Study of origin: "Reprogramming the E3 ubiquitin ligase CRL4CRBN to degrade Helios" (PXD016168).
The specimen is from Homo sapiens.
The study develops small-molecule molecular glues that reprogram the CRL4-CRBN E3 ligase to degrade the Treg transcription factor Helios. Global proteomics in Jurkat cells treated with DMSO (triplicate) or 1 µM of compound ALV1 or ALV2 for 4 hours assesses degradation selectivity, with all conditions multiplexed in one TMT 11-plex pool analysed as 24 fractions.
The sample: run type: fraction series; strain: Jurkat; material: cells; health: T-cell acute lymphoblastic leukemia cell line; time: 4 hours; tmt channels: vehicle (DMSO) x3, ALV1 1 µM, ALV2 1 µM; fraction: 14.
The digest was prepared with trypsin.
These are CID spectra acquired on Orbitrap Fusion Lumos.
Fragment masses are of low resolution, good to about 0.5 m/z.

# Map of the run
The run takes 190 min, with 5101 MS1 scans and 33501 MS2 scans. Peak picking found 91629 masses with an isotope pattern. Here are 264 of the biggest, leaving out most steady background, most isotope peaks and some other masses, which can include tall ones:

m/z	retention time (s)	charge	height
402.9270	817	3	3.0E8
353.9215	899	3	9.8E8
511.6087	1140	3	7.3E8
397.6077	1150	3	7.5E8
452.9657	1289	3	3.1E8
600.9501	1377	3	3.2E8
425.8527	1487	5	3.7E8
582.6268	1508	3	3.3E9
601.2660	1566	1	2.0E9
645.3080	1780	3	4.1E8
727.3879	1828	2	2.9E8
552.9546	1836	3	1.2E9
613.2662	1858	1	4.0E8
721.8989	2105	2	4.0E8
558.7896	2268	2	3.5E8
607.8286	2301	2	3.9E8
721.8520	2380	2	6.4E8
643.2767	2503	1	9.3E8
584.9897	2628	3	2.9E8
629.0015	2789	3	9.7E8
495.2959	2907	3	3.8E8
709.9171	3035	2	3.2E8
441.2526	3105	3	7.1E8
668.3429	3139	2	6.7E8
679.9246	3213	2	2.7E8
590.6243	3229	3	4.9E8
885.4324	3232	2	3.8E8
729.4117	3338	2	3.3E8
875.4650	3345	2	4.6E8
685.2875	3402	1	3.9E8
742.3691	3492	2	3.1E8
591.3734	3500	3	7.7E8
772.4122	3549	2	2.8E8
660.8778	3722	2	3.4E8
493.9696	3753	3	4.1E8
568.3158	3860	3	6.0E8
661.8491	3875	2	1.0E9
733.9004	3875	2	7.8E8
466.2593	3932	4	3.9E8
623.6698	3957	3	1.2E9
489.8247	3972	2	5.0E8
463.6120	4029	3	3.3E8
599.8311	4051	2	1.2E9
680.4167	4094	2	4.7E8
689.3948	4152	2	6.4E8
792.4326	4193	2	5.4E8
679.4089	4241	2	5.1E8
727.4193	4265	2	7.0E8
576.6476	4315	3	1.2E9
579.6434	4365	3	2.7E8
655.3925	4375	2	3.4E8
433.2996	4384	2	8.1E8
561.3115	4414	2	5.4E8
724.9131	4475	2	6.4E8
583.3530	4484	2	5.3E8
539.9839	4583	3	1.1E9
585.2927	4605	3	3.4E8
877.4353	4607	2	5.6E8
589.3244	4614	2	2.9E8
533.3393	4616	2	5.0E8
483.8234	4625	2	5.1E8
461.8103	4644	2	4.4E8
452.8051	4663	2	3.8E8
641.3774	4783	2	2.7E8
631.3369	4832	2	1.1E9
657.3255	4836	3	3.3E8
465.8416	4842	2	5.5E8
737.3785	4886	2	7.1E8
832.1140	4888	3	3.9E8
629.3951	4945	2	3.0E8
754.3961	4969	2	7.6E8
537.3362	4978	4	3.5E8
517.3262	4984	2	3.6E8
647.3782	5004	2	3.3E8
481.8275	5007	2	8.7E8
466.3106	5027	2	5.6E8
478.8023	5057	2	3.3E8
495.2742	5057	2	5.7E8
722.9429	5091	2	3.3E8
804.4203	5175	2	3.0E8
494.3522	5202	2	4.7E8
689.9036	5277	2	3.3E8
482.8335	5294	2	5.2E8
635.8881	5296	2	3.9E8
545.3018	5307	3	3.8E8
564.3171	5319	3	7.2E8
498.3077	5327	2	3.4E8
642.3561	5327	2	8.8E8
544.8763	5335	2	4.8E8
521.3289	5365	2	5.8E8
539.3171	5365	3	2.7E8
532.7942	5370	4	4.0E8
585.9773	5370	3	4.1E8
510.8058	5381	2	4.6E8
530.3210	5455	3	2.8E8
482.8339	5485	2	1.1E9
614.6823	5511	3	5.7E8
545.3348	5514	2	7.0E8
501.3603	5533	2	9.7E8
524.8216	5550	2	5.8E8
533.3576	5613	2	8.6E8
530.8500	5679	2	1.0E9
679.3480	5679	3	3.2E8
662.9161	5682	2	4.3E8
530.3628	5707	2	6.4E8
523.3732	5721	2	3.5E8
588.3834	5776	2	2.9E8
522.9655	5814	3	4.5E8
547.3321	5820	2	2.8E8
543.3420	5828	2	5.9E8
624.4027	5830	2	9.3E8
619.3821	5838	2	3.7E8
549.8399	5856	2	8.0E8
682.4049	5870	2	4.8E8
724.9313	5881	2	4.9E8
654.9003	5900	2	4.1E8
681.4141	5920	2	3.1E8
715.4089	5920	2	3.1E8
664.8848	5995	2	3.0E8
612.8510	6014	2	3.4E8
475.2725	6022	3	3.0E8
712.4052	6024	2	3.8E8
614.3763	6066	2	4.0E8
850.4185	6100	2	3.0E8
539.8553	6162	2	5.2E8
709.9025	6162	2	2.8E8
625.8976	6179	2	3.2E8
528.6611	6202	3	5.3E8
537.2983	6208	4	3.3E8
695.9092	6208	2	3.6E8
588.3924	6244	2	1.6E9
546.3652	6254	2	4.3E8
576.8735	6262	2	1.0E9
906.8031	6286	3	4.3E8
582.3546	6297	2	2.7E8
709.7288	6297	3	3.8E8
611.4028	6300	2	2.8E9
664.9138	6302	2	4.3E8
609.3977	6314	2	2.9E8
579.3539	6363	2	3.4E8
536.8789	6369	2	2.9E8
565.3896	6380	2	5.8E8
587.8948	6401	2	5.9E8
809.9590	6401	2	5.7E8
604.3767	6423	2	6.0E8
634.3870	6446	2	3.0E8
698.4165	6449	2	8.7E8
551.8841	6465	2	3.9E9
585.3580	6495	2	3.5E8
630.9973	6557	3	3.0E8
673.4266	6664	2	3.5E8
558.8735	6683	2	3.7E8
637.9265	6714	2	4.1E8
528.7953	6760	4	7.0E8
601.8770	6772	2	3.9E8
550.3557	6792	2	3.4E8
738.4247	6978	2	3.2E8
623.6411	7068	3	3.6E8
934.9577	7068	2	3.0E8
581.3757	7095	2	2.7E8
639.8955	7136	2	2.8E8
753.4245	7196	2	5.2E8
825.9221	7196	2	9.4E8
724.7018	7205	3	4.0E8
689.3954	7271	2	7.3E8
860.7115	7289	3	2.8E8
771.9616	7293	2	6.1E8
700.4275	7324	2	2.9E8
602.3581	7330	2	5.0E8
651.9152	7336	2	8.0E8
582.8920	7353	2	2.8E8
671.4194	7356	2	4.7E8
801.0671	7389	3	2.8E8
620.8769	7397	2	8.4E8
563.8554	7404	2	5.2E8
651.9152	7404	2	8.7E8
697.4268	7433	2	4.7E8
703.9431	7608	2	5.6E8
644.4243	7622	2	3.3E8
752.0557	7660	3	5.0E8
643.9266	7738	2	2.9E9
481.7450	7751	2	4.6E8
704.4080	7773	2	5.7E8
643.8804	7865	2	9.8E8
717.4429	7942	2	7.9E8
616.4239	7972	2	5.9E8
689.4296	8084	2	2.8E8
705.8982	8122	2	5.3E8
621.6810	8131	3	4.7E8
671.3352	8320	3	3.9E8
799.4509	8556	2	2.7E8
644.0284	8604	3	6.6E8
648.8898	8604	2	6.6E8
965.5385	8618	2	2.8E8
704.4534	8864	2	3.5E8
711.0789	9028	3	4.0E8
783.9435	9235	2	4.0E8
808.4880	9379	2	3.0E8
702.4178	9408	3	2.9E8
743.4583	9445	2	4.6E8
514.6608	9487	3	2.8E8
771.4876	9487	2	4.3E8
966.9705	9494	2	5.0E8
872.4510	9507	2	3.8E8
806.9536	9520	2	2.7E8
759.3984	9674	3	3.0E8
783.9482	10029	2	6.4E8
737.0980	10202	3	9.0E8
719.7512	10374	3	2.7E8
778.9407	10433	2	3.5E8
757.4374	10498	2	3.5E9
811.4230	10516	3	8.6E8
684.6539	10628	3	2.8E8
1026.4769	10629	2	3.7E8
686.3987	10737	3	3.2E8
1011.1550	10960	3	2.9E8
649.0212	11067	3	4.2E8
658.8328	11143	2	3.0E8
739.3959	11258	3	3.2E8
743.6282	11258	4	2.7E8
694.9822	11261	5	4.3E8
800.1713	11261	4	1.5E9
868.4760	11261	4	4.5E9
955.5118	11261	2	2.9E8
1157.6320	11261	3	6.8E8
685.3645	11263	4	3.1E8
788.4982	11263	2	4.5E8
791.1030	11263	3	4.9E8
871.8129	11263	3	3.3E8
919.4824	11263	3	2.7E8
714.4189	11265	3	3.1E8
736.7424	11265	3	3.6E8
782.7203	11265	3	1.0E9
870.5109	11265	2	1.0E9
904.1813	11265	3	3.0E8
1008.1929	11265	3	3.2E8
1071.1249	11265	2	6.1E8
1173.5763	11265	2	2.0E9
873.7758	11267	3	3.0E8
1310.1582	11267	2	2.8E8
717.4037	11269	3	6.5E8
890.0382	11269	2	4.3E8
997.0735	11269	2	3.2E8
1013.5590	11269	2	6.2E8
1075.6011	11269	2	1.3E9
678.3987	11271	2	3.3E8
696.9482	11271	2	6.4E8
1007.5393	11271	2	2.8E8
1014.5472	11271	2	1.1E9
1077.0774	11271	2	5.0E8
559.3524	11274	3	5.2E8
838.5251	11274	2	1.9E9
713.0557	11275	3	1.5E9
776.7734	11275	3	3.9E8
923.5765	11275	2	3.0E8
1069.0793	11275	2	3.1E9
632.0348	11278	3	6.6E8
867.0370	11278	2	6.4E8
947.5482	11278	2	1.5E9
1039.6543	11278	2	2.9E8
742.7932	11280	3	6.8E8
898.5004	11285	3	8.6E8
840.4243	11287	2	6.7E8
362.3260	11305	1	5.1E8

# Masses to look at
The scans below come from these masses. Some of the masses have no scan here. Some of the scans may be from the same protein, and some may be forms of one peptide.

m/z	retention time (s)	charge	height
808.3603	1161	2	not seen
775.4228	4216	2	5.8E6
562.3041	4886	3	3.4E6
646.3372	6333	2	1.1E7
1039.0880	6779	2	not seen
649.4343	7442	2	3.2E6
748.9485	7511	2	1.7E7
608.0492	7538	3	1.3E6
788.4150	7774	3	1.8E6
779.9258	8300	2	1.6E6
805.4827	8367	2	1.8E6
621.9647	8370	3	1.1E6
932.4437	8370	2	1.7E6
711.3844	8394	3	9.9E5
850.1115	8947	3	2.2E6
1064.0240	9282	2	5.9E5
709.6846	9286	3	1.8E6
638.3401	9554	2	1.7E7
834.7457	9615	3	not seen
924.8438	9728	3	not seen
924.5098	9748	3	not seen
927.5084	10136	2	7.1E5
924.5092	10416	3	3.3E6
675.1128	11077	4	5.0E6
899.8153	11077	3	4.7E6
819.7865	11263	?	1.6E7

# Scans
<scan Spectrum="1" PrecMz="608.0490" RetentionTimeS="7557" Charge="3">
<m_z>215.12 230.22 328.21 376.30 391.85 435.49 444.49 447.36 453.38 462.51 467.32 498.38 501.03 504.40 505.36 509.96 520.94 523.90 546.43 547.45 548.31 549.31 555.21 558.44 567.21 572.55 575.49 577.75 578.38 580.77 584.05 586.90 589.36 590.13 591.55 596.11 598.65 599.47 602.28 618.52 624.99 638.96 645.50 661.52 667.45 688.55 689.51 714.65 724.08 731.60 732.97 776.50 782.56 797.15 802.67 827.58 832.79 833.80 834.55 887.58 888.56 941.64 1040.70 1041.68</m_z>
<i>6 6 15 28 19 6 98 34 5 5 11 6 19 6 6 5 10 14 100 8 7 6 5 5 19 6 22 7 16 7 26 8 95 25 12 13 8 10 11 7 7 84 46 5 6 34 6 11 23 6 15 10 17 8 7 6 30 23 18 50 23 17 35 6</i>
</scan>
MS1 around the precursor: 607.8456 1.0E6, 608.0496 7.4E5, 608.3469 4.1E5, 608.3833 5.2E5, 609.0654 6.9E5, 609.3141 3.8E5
Proposed peptide: [+229.1629]-LLGNSLNVHVVAK[+229.1629]
Chance of being right: 0.99
Protein: tRNA (cytosine(38)-C(5))-methyltransferase (TRDMT1, O14717)
Ions assigned: {"376.30": "y1", "447.36": "y2", "546.43": "y3", "645.50": "y4", "782.56": "y5", "391.85": "y5^2", "498.38": "y7^2", "598.65": "y9^2", "827.58": "b6", "941.64": "b7", "1040.70": "b8", "520.94": "b8^2", "589.36": "b9^2", "638.96": "b10^2", "688.55": "b11^2", "724.08": "b12^2", "731.60": "y12-18^2", "462.51": "b7-18^2", "599.47": "a4", "602.28": "parent-18^3", "547.45": "y3 isotope", "1041.68": "b8 isotope"}

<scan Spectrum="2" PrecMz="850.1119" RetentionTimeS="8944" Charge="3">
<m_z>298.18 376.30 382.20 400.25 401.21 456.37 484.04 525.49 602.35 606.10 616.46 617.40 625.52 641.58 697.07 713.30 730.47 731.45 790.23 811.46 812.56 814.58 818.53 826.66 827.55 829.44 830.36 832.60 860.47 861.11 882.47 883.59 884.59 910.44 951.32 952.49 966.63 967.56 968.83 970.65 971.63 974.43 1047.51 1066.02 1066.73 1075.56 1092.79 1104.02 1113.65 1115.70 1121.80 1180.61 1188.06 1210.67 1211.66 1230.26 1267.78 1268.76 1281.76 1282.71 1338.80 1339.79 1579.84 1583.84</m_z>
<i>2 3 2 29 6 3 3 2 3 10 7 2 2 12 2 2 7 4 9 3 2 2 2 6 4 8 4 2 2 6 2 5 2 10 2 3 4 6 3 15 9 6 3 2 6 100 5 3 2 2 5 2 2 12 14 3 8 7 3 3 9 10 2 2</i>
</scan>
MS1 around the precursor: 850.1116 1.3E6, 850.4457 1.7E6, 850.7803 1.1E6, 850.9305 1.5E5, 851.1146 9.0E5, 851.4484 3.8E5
Proposed peptide: [+229.1629]-LLC[+57.0215]PLGSPAEAPFHVQSDPQR
Chance of being right: 0.99
Protein: Guanine nucleotide exchange factor subunit RIC1 (RIC1, Q4ADV7)
Ions assigned: {"400.25": "y3", "602.35": "y5", "730.47": "y6", "829.44": "y7", "966.63": "y8", "1113.65": "y9", "1210.67": "y10", "606.10": "y10^2", "1281.76": "y11", "641.58": "y11^2", "790.23": "y14^2", "456.37": "b2", "616.46": "b3", "826.66": "b5", "883.59": "b6", "970.65": "b7", "1267.78": "b10", "1338.80": "b11", "860.47": "b14^2", "910.44": "b15^2", "382.20": "y3-18", "811.46": "y7-18", "401.21": "y3 isotope", "617.40": "b3 isotope", "731.45": "y6 isotope", "827.55": "b5 isotope", "830.36": "y7 isotope", "884.59": "b6 isotope", "971.63": "b7 isotope", "1268.76": "b10 isotope"}

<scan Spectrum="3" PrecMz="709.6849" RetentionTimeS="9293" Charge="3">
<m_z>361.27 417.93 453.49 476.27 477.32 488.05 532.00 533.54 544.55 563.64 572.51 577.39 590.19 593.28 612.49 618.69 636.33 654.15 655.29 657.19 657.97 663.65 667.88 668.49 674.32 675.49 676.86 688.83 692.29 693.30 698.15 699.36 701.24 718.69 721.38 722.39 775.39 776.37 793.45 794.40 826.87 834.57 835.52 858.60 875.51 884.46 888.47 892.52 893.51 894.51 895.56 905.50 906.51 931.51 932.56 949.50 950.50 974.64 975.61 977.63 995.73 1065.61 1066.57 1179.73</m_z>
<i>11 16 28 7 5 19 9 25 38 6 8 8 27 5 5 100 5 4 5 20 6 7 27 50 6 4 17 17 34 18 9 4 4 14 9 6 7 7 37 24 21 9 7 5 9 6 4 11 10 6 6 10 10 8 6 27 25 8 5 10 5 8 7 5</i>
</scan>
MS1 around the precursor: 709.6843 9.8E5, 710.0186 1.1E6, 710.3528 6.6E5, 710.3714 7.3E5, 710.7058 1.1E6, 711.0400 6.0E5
Proposed peptide: [+229.1629]-EAYQIAC[+57.0215]LGVTDTDWR
Chance of being right: 0.99
Protein: Intraflagellar transport protein 122 homolog (IFT122, Q9HBG6)
Ions assigned: {"361.27": "y2", "476.27": "y3", "577.39": "y4", "692.29": "y5", "793.45": "y6", "892.52": "y7", "949.50": "y8", "532.00": "y9^2", "593.28": "b3", "721.38": "b4", "834.57": "b5", "417.93": "b5^2", "905.50": "b6", "453.49": "b6^2", "1065.61": "b7", "533.54": "b7^2", "590.19": "b8^2", "618.69": "b9^2", "667.88": "b10^2", "718.69": "b11^2", "826.87": "b13^2", "674.32": "y5-18", "775.39": "y6-18", "931.51": "y8-18", "888.47": "b6-17", "693.30": "y5 isotope", "794.40": "y6 isotope"}

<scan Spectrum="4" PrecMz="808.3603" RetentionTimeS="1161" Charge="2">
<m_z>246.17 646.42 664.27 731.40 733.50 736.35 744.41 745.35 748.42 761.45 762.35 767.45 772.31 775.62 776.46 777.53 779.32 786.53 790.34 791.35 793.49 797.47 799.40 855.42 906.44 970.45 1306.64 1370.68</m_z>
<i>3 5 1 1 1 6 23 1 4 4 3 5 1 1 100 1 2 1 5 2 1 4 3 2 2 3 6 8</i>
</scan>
Proposed peptide: [+229.1629]-SEM[+15.9949]M[+15.9949]DDLATDAR
Chance of being right: 0.90
Protein: FAD-linked sulfhydryl oxidase ALR (GFER, P55789)
Ions assigned: {"246.17": "y2", "646.42": "y6", "761.45": "y7", "855.42": "b5", "970.45": "b6", "1370.68": "b10", "744.41": "y7-17", "799.40": "parent-18^2", "745.35": "y7-17 isotope", "762.35": "y7 isotope"}

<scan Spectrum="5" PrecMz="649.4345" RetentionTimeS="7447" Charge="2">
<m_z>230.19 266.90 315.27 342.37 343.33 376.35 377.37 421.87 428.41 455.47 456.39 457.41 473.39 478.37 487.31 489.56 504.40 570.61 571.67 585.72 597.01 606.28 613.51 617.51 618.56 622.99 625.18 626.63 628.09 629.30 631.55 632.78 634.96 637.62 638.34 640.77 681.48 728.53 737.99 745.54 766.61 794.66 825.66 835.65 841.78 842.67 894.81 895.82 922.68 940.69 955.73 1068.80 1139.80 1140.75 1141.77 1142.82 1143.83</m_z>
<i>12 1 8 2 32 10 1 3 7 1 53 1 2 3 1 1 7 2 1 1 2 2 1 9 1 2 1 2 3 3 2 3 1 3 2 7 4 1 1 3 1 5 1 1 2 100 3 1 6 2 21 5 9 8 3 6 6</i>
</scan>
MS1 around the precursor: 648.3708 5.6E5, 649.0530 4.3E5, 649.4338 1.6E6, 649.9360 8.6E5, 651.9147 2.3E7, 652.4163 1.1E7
Proposed peptide: [+229.1629]-LLPQLQK[+229.1629]
Chance of being right: 0.99
Protein: Molybdenum cofactor biosynthesis protein 1 (MOCS1, Q9NZB8)
Ions assigned: {"376.35": "y1", "504.40": "y2", "617.51": "y3", "745.54": "y4", "842.67": "y5", "421.87": "y5^2", "955.73": "y6", "478.37": "y6^2", "343.33": "b1", "456.39": "b2", "681.48": "b4", "794.66": "b5", "922.68": "b6", "315.27": "a1", "428.41": "a2", "377.37": "y1 isotope", "457.41": "b2 isotope", "618.56": "y3 isotope"}

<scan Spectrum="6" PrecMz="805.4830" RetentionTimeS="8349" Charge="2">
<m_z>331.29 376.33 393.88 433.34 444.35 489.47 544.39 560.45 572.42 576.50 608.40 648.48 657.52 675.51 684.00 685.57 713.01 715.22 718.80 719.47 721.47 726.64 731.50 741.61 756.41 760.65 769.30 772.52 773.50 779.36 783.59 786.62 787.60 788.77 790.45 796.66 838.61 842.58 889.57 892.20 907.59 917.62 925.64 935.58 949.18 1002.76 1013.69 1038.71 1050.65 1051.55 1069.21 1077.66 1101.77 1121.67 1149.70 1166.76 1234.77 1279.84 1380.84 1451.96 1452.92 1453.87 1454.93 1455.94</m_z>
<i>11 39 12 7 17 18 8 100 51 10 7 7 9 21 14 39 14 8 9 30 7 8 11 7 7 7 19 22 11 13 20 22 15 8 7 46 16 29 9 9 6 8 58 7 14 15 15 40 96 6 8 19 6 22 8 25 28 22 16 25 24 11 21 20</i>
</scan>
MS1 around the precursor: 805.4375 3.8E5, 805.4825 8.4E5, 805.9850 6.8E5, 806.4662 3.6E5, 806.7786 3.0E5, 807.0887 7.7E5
Proposed peptide: [+229.1629]-TLQISYDALK[+229.1629]
Chance of being right: 0.99
Protein: Endosome-associated-trafficking regulator 1 (ENTR1, Q96C92)
Ions assigned: {"376.33": "y1", "489.47": "y2", "560.45": "y3", "675.51": "y4", "838.61": "y5", "925.64": "y6", "1038.71": "y7", "1166.76": "y8", "1279.84": "y9", "331.29": "b1", "444.35": "b2", "572.42": "b3", "685.57": "b4", "772.52": "b5", "935.58": "b6", "1050.65": "b7", "1121.67": "b8", "1234.77": "b9", "1149.70": "y8-17", "917.62": "b6-18", "544.39": "a3", "657.52": "a4 or y4-18", "796.66": "parent-18^2", "773.50": "b5 isotope", "1051.55": "b7 isotope"}

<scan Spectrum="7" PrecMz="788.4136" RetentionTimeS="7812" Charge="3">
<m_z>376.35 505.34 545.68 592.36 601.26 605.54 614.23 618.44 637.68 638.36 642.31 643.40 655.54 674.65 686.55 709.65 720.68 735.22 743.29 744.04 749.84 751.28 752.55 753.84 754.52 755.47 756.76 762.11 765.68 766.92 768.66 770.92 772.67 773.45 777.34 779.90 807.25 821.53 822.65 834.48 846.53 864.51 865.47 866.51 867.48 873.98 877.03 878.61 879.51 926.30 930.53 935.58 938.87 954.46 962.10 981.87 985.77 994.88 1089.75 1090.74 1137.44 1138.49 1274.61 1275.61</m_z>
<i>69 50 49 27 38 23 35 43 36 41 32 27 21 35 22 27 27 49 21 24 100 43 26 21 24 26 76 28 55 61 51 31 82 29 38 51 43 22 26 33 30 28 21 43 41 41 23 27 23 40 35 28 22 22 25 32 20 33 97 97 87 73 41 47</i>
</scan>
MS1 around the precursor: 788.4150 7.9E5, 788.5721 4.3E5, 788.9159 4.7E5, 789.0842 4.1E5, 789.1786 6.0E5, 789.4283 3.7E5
Proposed peptide: [+229.1629]-YQDDN[+0.9840]SLAHPNLFIEK[+229.1629]
Chance of being right: 0.85
Protein: Serine/Arginine-related protein 53 (RSRC1, Q96IZ7)
Ions assigned: {"376.35": "y1", "505.34": "y2", "618.44": "y3", "765.68": "y4", "878.61": "y5", "1089.75": "y7", "614.23": "y8^2", "749.84": "y11^2", "807.25": "y12^2", "751.28": "b4", "866.51": "b5", "1137.44": "b8", "1274.61": "b9", "637.68": "b9^2", "686.55": "b10^2", "743.29": "b11^2", "994.88": "b15^2", "864.51": "y13^2 or b13-18^2", "985.77": "b15-18^2 or y15^2", "1138.49": "b8 isotope"}

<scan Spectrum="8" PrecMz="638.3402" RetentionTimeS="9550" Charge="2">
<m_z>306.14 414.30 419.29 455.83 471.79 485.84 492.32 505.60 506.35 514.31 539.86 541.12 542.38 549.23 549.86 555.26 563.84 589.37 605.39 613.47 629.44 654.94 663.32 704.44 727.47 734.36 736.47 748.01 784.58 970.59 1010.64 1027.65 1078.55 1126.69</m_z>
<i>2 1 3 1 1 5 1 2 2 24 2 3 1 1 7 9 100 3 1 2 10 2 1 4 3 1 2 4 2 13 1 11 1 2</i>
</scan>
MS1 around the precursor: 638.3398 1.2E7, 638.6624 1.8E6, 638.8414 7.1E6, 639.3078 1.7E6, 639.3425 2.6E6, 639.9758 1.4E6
Proposed peptide: [+229.1629]-LAQANGWGVM
Chance of being right: 0.99
Protein: Alpha-enolase (ENO1, P06733)
Ions assigned: {"306.14": "y3", "492.32": "y4", "414.30": "b2", "542.38": "b3", "613.47": "b4", "727.47": "b5", "784.58": "b6", "970.59": "b7", "1027.65": "b8", "1126.69": "b9", "514.31": "a3", "629.44": "parent-18^2"}

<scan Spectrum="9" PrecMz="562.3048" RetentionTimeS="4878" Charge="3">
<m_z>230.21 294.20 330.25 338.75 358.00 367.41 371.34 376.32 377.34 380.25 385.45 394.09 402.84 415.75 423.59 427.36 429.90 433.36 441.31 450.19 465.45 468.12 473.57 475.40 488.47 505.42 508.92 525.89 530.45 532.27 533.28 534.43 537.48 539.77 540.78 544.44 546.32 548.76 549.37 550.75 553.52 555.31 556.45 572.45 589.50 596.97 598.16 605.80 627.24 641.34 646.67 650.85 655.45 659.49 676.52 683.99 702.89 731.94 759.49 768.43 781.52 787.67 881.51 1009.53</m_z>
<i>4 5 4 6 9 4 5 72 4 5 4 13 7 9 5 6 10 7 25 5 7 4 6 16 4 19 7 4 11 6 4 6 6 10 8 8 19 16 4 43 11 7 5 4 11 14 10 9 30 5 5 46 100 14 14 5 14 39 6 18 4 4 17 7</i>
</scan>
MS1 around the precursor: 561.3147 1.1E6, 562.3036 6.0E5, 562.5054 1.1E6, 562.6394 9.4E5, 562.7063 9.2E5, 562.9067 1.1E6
Proposed peptide: [+229.1629]-YMEDIQSNVK[+229.1629]
Chance of being right: 0.99
Protein: Centrosomal protein of 135 kDa (CEP135, Q66GS9)
Ions assigned: {"376.32": "y1", "475.40": "y2", "589.50": "y3", "676.52": "y4", "338.75": "y4^2", "402.84": "y5^2", "768.43": "b4", "881.51": "b5", "441.31": "b5^2", "1009.53": "b6", "505.42": "b6^2", "548.76": "b7^2", "605.80": "b8^2", "655.45": "b9^2", "659.49": "y4-17", "539.77": "b7-18^2", "596.97": "b8-18^2", "377.34": "y1 isotope"}

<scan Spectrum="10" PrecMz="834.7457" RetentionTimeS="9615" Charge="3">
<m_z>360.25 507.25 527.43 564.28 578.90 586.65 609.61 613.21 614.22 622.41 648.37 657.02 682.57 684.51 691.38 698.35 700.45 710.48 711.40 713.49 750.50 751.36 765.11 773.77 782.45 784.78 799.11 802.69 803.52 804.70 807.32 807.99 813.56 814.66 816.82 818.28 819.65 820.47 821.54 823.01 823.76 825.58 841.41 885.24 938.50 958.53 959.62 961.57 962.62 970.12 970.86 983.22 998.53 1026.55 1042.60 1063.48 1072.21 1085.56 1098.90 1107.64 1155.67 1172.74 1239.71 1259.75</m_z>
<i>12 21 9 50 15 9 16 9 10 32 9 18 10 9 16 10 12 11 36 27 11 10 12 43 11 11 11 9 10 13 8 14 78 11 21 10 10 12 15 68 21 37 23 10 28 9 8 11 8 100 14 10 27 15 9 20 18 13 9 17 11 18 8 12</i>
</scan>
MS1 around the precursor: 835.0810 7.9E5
Proposed peptide: [+229.1629]-PAESVQSNNSSSFLNFGFANR
Chance of being right: 0.99
Protein: Tyrosine-protein phosphatase non-receptor type 22 (PTPN22, Q9Y2R2)
Ions assigned: {"360.25": "y3", "507.25": "y4", "564.28": "y5", "711.40": "y6", "825.58": "y7", "938.50": "y8", "1085.56": "y9", "1172.74": "y10", "1259.75": "y11", "527.43": "b3", "614.22": "b4", "713.49": "b5", "841.41": "b6", "1042.60": "b8", "622.41": "b10^2", "970.12": "b16^2", "998.53": "b17^2", "1072.21": "b18^2", "1107.64": "b19^2", "657.02": "b11-18^2", "773.77": "b13-18^2"}

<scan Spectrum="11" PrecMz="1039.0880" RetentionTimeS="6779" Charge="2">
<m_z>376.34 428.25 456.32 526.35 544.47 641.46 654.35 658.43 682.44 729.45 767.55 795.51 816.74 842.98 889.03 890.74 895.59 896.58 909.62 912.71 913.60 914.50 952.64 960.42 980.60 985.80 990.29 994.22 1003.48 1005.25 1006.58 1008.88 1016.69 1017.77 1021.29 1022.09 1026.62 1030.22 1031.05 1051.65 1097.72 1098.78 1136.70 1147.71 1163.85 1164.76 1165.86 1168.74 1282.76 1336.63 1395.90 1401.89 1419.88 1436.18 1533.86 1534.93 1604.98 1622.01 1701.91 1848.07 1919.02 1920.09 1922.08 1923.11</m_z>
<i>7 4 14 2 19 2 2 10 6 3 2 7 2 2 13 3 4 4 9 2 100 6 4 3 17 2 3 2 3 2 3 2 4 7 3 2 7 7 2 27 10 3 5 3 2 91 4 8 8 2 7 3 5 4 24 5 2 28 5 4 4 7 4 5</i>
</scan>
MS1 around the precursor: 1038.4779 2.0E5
Proposed peptide: [+229.1629]-PEPELNAAIPSANPAK[+229.1629]
Chance of being right: 0.99
Protein: Programmed cell death 6-interacting protein (PDCD6IP, Q8WUM4)
Ions assigned: {"376.34": "y1", "544.47": "y3", "658.43": "y4", "729.45": "y5", "913.60": "y7", "1026.62": "y8", "1097.72": "y9", "1168.74": "y10", "1282.76": "y11", "1395.90": "y12", "1622.01": "y14", "456.32": "b2", "682.44": "b4", "795.51": "b5", "909.62": "b6", "980.60": "b7", "1051.65": "b8", "1164.76": "b9", "1419.88": "b12", "1533.86": "b13", "1701.91": "b15", "526.35": "y3-18", "641.46": "y4-17", "895.59": "y7-18", "1604.98": "y14-17", "1147.71": "b9-17", "1401.89": "b12-18", "428.25": "a2", "654.35": "a4", "767.55": "a5", "952.64": "a7", "1136.70": "a9", "1030.22": "parent-18^2", "914.50": "y7 isotope", "1098.78": "y9 isotope", "1165.86": "b9 isotope", "1534.93": "b13 isotope"}

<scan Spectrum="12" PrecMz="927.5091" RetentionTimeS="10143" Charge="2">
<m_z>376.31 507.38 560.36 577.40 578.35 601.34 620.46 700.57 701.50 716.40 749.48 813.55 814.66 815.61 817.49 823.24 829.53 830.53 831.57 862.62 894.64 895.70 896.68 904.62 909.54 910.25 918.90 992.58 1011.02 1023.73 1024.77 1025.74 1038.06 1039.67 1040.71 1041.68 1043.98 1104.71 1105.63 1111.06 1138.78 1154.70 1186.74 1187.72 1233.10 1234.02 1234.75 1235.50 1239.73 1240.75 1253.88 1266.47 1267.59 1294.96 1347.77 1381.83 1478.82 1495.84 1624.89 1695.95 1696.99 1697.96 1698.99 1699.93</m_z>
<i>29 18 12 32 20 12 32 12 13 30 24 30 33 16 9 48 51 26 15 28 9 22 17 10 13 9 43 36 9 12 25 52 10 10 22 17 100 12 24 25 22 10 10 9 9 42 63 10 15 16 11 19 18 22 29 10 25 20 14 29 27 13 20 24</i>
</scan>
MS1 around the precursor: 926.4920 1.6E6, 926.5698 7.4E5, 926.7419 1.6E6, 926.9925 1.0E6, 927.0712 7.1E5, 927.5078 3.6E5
Proposed peptide: [+229.1629]-ENNELYLELMK[+229.1629]
Chance of being right: 0.99
Protein: Centrosomal protein of 135 kDa (CEP135, Q66GS9)
Ions assigned: {"376.31": "y1", "507.38": "y2", "620.46": "y3", "749.48": "y4", "862.62": "y5", "1025.74": "y6", "1138.78": "y7", "1381.83": "y9", "1495.84": "y10", "716.40": "b4", "829.53": "b5", "992.58": "b6", "1105.63": "b7", "1234.75": "b8", "1347.77": "b9", "1478.82": "b10", "918.90": "parent-18^2", "830.53": "b5 isotope"}

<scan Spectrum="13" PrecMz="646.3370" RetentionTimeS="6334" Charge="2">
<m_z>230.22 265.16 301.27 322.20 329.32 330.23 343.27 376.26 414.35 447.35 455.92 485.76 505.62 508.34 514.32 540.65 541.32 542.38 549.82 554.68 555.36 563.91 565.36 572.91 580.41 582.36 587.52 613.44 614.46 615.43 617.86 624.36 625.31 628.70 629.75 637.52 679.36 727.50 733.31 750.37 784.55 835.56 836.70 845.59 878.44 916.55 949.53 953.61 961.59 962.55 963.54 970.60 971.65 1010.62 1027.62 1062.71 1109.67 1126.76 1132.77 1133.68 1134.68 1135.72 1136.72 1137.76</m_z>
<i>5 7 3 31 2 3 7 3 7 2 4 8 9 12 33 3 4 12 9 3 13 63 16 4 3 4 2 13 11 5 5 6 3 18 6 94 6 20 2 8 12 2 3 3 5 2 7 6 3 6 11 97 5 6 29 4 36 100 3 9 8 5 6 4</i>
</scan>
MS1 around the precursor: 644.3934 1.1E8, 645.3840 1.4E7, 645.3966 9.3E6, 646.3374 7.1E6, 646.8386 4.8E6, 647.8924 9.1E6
Relative to scan 8, the neutral mass is about 15.99 Da heavier. The peaks in common include scan 8's b2, b3, b4, b5, b6, b7, b8 and b9. Moved by the same mass: scan 8's y3 to 322.20, y4 to 508.34.
Proposed peptide: [+229.1629]-LAQANGWGVM[+15.9949]
Chance of being right: 0.99
Protein: Alpha-enolase (ENO1, P06733)
Ions assigned: {"265.16": "y2", "322.20": "y3", "508.34": "y4", "565.36": "y5", "679.36": "y6", "750.37": "y7", "878.44": "y8", "949.53": "y9", "343.27": "b1", "414.35": "b2", "542.38": "b3", "613.44": "b4", "727.50": "b5", "784.55": "b6", "970.60": "b7", "1027.62": "b8", "1126.76": "b9", "733.31": "y7-17", "953.61": "b7-17", "1010.62": "b8-17", "1109.67": "b9-17", "514.32": "a3", "637.52": "parent-18^2", "971.65": "b7 isotope"}

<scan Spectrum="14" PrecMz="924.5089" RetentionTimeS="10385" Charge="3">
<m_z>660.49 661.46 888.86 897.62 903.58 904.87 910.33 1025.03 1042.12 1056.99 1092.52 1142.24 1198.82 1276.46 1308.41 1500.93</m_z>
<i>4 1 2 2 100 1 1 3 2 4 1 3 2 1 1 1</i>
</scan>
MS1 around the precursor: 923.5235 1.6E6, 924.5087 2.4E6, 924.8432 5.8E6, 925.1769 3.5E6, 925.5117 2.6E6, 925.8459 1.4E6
Proposed peptide: [+229.1629]-M[+15.9949]IVTPQSNRPVMGIVQDTLTAVR
Chance of being right: 0.40
Runners-up: [+229.1629]-MIVTPQSNRPVM[+15.9949]GIVQDTLTAVR (confidence 0.20)
Protein: DNA-directed RNA polymerase II subunit RPB1 (POLR2A, P24928), if the peptide is right
Ions assigned, assuming the first: {"660.49": "y6", "903.58": "y8", "1056.99": "b17^2", "897.62": "b6-18", "661.46": "y6 isotope"}

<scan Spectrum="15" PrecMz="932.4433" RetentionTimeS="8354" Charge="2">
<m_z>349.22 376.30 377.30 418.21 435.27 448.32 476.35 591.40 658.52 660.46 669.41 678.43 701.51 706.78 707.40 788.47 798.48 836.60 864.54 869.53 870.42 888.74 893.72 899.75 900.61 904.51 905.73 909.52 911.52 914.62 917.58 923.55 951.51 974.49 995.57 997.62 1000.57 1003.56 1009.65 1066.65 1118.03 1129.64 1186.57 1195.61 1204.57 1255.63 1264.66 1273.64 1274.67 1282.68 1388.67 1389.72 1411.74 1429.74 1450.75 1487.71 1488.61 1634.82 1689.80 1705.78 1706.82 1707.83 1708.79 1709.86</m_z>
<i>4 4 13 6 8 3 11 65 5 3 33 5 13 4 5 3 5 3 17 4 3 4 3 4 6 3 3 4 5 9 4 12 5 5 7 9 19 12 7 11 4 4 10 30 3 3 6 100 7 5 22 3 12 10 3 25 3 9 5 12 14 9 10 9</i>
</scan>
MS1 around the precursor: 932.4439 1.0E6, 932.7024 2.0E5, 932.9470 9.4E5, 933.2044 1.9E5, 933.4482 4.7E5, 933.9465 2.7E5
Proposed peptide: [+229.1629]-FVDSGEMAESFPYR
Chance of being right: 0.99
Protein: Histone acetyltransferase p300 (EP300, Q09472)
Ions assigned: {"435.27": "y3", "669.41": "y5", "798.48": "y6", "869.53": "y7", "1000.57": "y8", "1129.64": "y9", "1186.57": "y10", "1273.64": "y11", "1388.67": "y12", "1487.71": "y13", "377.30": "b1", "476.35": "b2", "591.40": "b3", "678.43": "b4", "864.54": "b6", "995.57": "b7", "1066.65": "b8", "1195.61": "b9", "1282.68": "b10", "1429.74": "b11", "1689.80": "b13", "418.21": "y3-17", "1255.63": "y11-18", "660.46": "b4-18", "1264.66": "b10-18", "1411.74": "b11-18", "349.22": "a1", "448.32": "a2", "707.40": "a5", "836.60": "a6", "923.55": "parent-18^2", "870.42": "y7 isotope", "1274.67": "y11 isotope", "1389.72": "y12 isotope", "1488.61": "y13 isotope"}

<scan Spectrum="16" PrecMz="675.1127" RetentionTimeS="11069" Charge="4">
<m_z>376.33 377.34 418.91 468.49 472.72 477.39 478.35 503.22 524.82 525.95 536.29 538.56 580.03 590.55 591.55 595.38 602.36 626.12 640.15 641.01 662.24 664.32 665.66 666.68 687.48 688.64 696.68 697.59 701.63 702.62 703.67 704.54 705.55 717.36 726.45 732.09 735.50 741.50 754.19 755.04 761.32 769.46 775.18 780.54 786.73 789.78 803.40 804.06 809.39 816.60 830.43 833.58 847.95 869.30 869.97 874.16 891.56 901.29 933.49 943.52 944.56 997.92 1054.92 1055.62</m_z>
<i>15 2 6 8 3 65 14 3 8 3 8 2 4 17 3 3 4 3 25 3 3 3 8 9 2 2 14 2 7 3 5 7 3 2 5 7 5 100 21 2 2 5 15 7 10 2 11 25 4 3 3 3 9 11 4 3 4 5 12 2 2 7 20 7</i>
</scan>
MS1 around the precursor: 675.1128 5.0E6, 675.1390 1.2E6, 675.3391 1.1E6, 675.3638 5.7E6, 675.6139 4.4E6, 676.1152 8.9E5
Proposed peptide: [+229.1629]-HVQNQVDEVIDVMQENITK[+229.1629]
Chance of being right: 0.99
Protein: Vesicle-associated membrane protein 4 (VAMP4, O75379)
Ions assigned: {"376.33": "y1", "477.39": "y2", "590.55": "y3", "704.54": "y4", "833.58": "y5", "640.15": "b9^2", "696.68": "b10^2", "754.19": "b11^2", "803.40": "b12^2", "869.30": "b13^2", "1054.92": "b16^2", "377.34": "y1 isotope", "478.35": "y2 isotope", "591.55": "y3 isotope", "705.55": "y4 isotope"}

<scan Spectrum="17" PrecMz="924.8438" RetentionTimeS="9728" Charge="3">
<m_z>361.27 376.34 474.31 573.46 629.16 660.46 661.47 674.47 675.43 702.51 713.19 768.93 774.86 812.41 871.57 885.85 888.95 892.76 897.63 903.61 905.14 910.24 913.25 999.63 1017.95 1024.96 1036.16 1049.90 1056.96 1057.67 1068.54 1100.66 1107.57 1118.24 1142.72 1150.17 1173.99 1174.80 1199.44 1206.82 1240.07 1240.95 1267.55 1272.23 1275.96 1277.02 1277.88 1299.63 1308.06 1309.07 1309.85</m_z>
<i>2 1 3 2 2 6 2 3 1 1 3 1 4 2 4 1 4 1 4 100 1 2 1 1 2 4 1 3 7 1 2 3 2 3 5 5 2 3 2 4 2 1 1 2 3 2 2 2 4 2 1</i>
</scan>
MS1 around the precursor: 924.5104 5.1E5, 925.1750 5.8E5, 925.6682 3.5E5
Proposed peptide: [+229.1629]-MIVTPQSN[+0.9840]RPVM[+15.9949]GIVQDTLTAVR
Chance of being right: 0.35
Runners-up: [+229.1629]-MIVTPQSNRPVM[+15.9949]GIVQDTLTAVR at M+1 (confidence 0.25); [+229.1629]-MIVTPQ[+0.9840]SNRPVM[+15.9949]GIVQDTLTAVR (confidence 0.15); [+229.1629]-MIVTPQSNRPVM[+15.9949]GIVQ[+0.9840]DTLTAVR (confidence 0.10)
Protein: DNA-directed RNA polymerase II subunit RPB1 (POLR2A, P24928)
Ions assigned, assuming the first: {"903.61": "y8", "1100.66": "y20^2", "1150.17": "y21^2", "1206.82": "y22^2", "474.31": "b2", "573.46": "b3", "674.47": "b4", "1056.96": "b17^2", "871.57": "a6", "675.43": "b4 isotope"}

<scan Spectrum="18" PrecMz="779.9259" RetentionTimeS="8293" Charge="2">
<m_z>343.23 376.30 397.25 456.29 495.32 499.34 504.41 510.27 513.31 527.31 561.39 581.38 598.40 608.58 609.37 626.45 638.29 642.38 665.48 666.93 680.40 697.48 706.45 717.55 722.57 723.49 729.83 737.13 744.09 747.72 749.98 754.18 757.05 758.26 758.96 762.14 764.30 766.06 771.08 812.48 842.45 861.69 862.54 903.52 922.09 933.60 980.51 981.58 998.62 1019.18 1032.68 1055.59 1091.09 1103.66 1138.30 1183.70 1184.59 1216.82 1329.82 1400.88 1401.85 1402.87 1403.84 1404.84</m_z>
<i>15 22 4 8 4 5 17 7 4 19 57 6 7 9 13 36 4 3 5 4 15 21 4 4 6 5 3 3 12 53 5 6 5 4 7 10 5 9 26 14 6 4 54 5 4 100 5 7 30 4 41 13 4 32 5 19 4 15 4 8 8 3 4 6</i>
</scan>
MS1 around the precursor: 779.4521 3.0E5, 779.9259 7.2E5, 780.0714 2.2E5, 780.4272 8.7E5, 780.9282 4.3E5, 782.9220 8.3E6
Proposed peptide: NDILAVADWGQK[+229.1629]
Chance of being right: 0.99
Protein: Intraflagellar transport protein 122 homolog (IFT122, Q9HBG6)
Ions assigned: {"376.30": "y1", "504.41": "y2", "561.39": "y3", "747.72": "y4", "862.54": "y5", "933.60": "y6", "1032.68": "y7", "1103.66": "y8", "1216.82": "y9", "1329.82": "y10", "665.48": "y10^2", "343.23": "b3", "456.29": "b4", "527.31": "b5", "626.45": "b6", "697.48": "b7", "812.48": "b8", "998.62": "b9", "1055.59": "b10", "1183.70": "b11", "510.27": "b5-17", "609.37": "b6-17", "680.40": "b7-17", "980.51": "b9-18", "981.58": "b9-17", "499.34": "a5", "598.40": "a6", "771.08": "parent-18^2", "1184.59": "b11 isotope"}

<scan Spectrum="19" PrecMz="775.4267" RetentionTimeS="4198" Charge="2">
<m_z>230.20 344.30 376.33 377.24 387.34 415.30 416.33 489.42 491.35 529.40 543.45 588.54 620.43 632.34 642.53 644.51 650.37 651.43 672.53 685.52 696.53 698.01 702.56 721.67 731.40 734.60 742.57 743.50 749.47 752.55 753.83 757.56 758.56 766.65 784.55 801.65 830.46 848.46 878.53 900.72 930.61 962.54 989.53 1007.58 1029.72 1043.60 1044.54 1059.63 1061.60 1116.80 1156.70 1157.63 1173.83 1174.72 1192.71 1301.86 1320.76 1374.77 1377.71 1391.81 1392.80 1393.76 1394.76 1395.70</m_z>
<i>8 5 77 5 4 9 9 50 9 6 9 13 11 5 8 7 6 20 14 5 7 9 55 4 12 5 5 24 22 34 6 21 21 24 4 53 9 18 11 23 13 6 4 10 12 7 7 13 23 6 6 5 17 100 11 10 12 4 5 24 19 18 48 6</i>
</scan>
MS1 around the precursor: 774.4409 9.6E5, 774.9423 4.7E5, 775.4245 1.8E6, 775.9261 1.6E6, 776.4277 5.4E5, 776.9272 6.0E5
Proposed peptide: TM[+15.9949]QGSEVVNVLK[+229.1629]
Chance of being right: 0.99
Protein: Programmed cell death 6-interacting protein (PDCD6IP, Q8WUM4)
Ions assigned: {"376.33": "y1", "489.42": "y2", "588.54": "y3", "702.56": "y4", "801.65": "y5", "900.72": "y6", "1029.72": "y7", "1116.80": "y8", "1173.83": "y9", "1301.86": "y10", "651.43": "y10^2", "377.24": "b3", "650.37": "b6", "749.47": "b7", "848.46": "b8", "962.54": "b9", "1061.60": "b10", "1174.72": "b11", "685.52": "y4-17", "784.55": "y5-17", "642.53": "y10-18^2", "632.34": "b6-18", "731.40": "b7-18", "830.46": "b8-18", "1043.60": "b10-18", "1044.54": "b10-17", "766.65": "parent-18^2"}

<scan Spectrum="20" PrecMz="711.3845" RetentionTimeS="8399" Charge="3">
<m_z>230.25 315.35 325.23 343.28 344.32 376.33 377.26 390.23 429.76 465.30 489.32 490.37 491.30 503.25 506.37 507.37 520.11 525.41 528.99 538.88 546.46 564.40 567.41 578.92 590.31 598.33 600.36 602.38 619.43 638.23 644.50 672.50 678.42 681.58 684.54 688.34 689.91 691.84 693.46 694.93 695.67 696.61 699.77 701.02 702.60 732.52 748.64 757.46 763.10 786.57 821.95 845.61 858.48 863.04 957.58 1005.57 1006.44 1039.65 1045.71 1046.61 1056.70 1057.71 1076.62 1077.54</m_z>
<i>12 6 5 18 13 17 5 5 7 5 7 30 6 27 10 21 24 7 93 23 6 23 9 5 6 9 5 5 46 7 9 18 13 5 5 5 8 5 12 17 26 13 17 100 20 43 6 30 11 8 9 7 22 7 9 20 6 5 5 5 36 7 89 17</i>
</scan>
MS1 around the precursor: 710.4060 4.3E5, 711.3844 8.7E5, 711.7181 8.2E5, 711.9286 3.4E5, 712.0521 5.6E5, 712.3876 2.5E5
Proposed peptide: [+229.1629]-NVGDEGGFAPNILENK[+229.1629]
Chance of being right: 0.99
Protein: Alpha-enolase (ENO1, P06733)
Ions assigned: {"376.33": "y1", "490.37": "y2", "619.43": "y3", "732.52": "y4", "1056.70": "y7", "528.99": "y7^2", "564.40": "y8^2", "638.23": "y9^2", "694.93": "y11^2", "858.48": "b7", "1005.57": "b8", "503.25": "b8^2", "1076.62": "b9", "538.88": "b9^2", "644.50": "b11^2", "701.02": "b12^2", "757.46": "b13^2", "821.95": "b14^2", "602.38": "y3-17", "1039.65": "y7-17", "598.33": "b4-17", "748.64": "b13-18^2", "377.26": "y1 isotope", "491.30": "y2 isotope", "1006.44": "b8 isotope", "1057.71": "y7 isotope", "1077.54": "b9 isotope"}

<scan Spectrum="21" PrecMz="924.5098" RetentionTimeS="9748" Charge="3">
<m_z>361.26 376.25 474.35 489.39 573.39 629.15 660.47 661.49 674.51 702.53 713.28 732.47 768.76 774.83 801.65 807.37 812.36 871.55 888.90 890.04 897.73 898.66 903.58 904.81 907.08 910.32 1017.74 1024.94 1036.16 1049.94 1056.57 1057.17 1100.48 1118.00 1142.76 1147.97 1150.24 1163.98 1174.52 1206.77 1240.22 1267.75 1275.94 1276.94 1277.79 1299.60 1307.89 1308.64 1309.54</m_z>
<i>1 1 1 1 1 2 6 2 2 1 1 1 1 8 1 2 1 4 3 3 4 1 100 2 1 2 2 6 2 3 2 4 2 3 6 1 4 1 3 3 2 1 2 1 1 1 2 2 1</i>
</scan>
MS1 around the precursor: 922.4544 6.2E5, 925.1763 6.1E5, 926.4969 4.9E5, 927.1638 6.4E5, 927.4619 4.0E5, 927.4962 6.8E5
Proposed peptide: [+229.1629]-MIVTPQSNRPVM[+15.9949]GIVQDTLTAVR
Chance of being right: 0.90
Protein: DNA-directed RNA polymerase II subunit RPB1 (POLR2A, P24928)
Ions assigned: {"903.58": "y8", "1049.94": "y19^2", "629.15": "b9^2", "1056.57": "b17^2", "871.55": "a6"}

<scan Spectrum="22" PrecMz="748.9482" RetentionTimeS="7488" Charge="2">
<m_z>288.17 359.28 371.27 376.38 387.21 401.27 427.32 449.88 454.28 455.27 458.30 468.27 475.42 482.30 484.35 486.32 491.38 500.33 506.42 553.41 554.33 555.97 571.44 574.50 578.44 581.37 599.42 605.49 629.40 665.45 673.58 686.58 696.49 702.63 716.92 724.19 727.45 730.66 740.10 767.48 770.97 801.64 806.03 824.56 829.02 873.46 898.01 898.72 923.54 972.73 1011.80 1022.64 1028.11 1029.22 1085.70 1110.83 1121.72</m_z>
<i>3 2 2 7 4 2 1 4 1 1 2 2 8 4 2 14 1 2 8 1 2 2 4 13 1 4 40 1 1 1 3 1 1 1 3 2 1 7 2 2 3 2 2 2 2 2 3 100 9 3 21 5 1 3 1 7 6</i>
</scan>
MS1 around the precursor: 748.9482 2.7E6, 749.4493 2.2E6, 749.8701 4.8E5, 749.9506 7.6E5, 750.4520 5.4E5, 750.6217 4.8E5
Proposed peptide: DGDVVLPAGVVVK[+229.1629]
Chance of being right: 0.99
Protein: Smad nuclear-interacting protein 1 (SNIP1, Q8TAD8)
Ions assigned: {"376.38": "y1", "475.42": "y2", "574.50": "y3", "673.58": "y4", "730.66": "y5", "898.72": "y7", "449.88": "y7^2", "1011.80": "y8", "506.42": "y8^2", "1110.83": "y9", "288.17": "b3", "387.21": "b4", "486.32": "b5", "599.42": "b6", "696.49": "b7", "767.48": "b8", "824.56": "b9", "923.54": "b10", "1022.64": "b11", "1121.72": "b12", "581.37": "b6-18", "571.44": "a6", "740.10": "parent-18^2"}

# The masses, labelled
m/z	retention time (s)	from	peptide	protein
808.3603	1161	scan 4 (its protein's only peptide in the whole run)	[+229.1629]-SEM[+15.9949]M[+15.9949]DDLATDAR	GFER (rests on one peptide)
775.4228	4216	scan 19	TM[+15.9949]QGSEVVNVLK[+229.1629]	PDCD6IP
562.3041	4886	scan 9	[+229.1629]-YMEDIQSNVK[+229.1629]	CEP135
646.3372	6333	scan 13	[+229.1629]-LAQANGWGVM[+15.9949]	ENO1
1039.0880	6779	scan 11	[+229.1629]-PEPELNAAIPSANPAK[+229.1629]	PDCD6IP
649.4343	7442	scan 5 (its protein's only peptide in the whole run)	[+229.1629]-LLPQLQK[+229.1629]	MOCS1 (rests on one peptide)
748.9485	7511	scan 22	DGDVVLPAGVVVK[+229.1629]	SNIP1
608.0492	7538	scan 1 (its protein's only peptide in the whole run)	[+229.1629]-LLGNSLNVHVVAK[+229.1629]	TRDMT1 (rests on one peptide)
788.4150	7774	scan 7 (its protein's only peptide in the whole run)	[+229.1629]-YQDDN[+0.9840]SLAHPNLFIEK[+229.1629]	RSRC1 (rests on one peptide)
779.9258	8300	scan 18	NDILAVADWGQK[+229.1629]	IFT122
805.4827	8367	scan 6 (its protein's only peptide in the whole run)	[+229.1629]-TLQISYDALK[+229.1629]	ENTR1 (rests on one peptide)
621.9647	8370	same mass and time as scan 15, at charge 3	[+229.1629]-FVDSGEMAESFPYR	EP300
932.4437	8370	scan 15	[+229.1629]-FVDSGEMAESFPYR	EP300
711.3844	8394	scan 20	[+229.1629]-NVGDEGGFAPNILENK[+229.1629]	ENO1
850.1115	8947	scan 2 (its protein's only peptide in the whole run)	[+229.1629]-LLC[+57.0215]PLGSPAEAPFHVQSDPQR	RIC1 (rests on one peptide)
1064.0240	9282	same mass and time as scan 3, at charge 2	[+229.1629]-EAYQIAC[+57.0215]LGVTDTDWR	IFT122
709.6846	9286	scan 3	[+229.1629]-EAYQIAC[+57.0215]LGVTDTDWR	IFT122
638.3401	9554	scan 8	[+229.1629]-LAQANGWGVM	ENO1
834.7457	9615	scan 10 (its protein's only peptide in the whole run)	[+229.1629]-PAESVQSNNSSSFLNFGFANR	PTPN22 (rests on one peptide)
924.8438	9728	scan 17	[+229.1629]-MIVTPQSN[+0.9840]RPVM[+15.9949]GIVQDTLTAVR (uncertain)	POLR2A
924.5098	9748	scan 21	[+229.1629]-MIVTPQSNRPVM[+15.9949]GIVQDTLTAVR	POLR2A
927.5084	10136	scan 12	[+229.1629]-ENNELYLELMK[+229.1629]	CEP135
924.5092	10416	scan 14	[+229.1629]-M[+15.9949]IVTPQSNRPVMGIVQDTLTAVR (only a guess)	POLR2A, if the peptide is right
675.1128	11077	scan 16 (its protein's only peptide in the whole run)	[+229.1629]-HVQNQVDEVIDVMQENITK[+229.1629]	VAMP4 (rests on one peptide)
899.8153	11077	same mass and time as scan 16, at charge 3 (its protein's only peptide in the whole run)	[+229.1629]-HVQNQVDEVIDVMQENITK[+229.1629]	VAMP4 (rests on one peptide)
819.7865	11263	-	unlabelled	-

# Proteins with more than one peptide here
- Scans 3 and 18: 2 peptides of Intraflagellar transport protein 122 homolog (IFT122, Q9HBG6). These scans cover residues 251-262 and 632-647 of its 1241 residues.
- Scans 8, 13 and 20: 2 peptides of Alpha-enolase (ENO1, P06733). These scans cover residues 206-221 and 359-368 of its 434 residues.
- Scans 9 and 12: 2 peptides of Centrosomal protein of 135 kDa (CEP135, Q66GS9). These scans cover residues 81-91 and 518-527 of its 1140 residues.
- Scans 11 and 19: 2 peptides of Programmed cell death 6-interacting protein (PDCD6IP, Q8WUM4). These scans cover residues 526-553 of its 868 residues.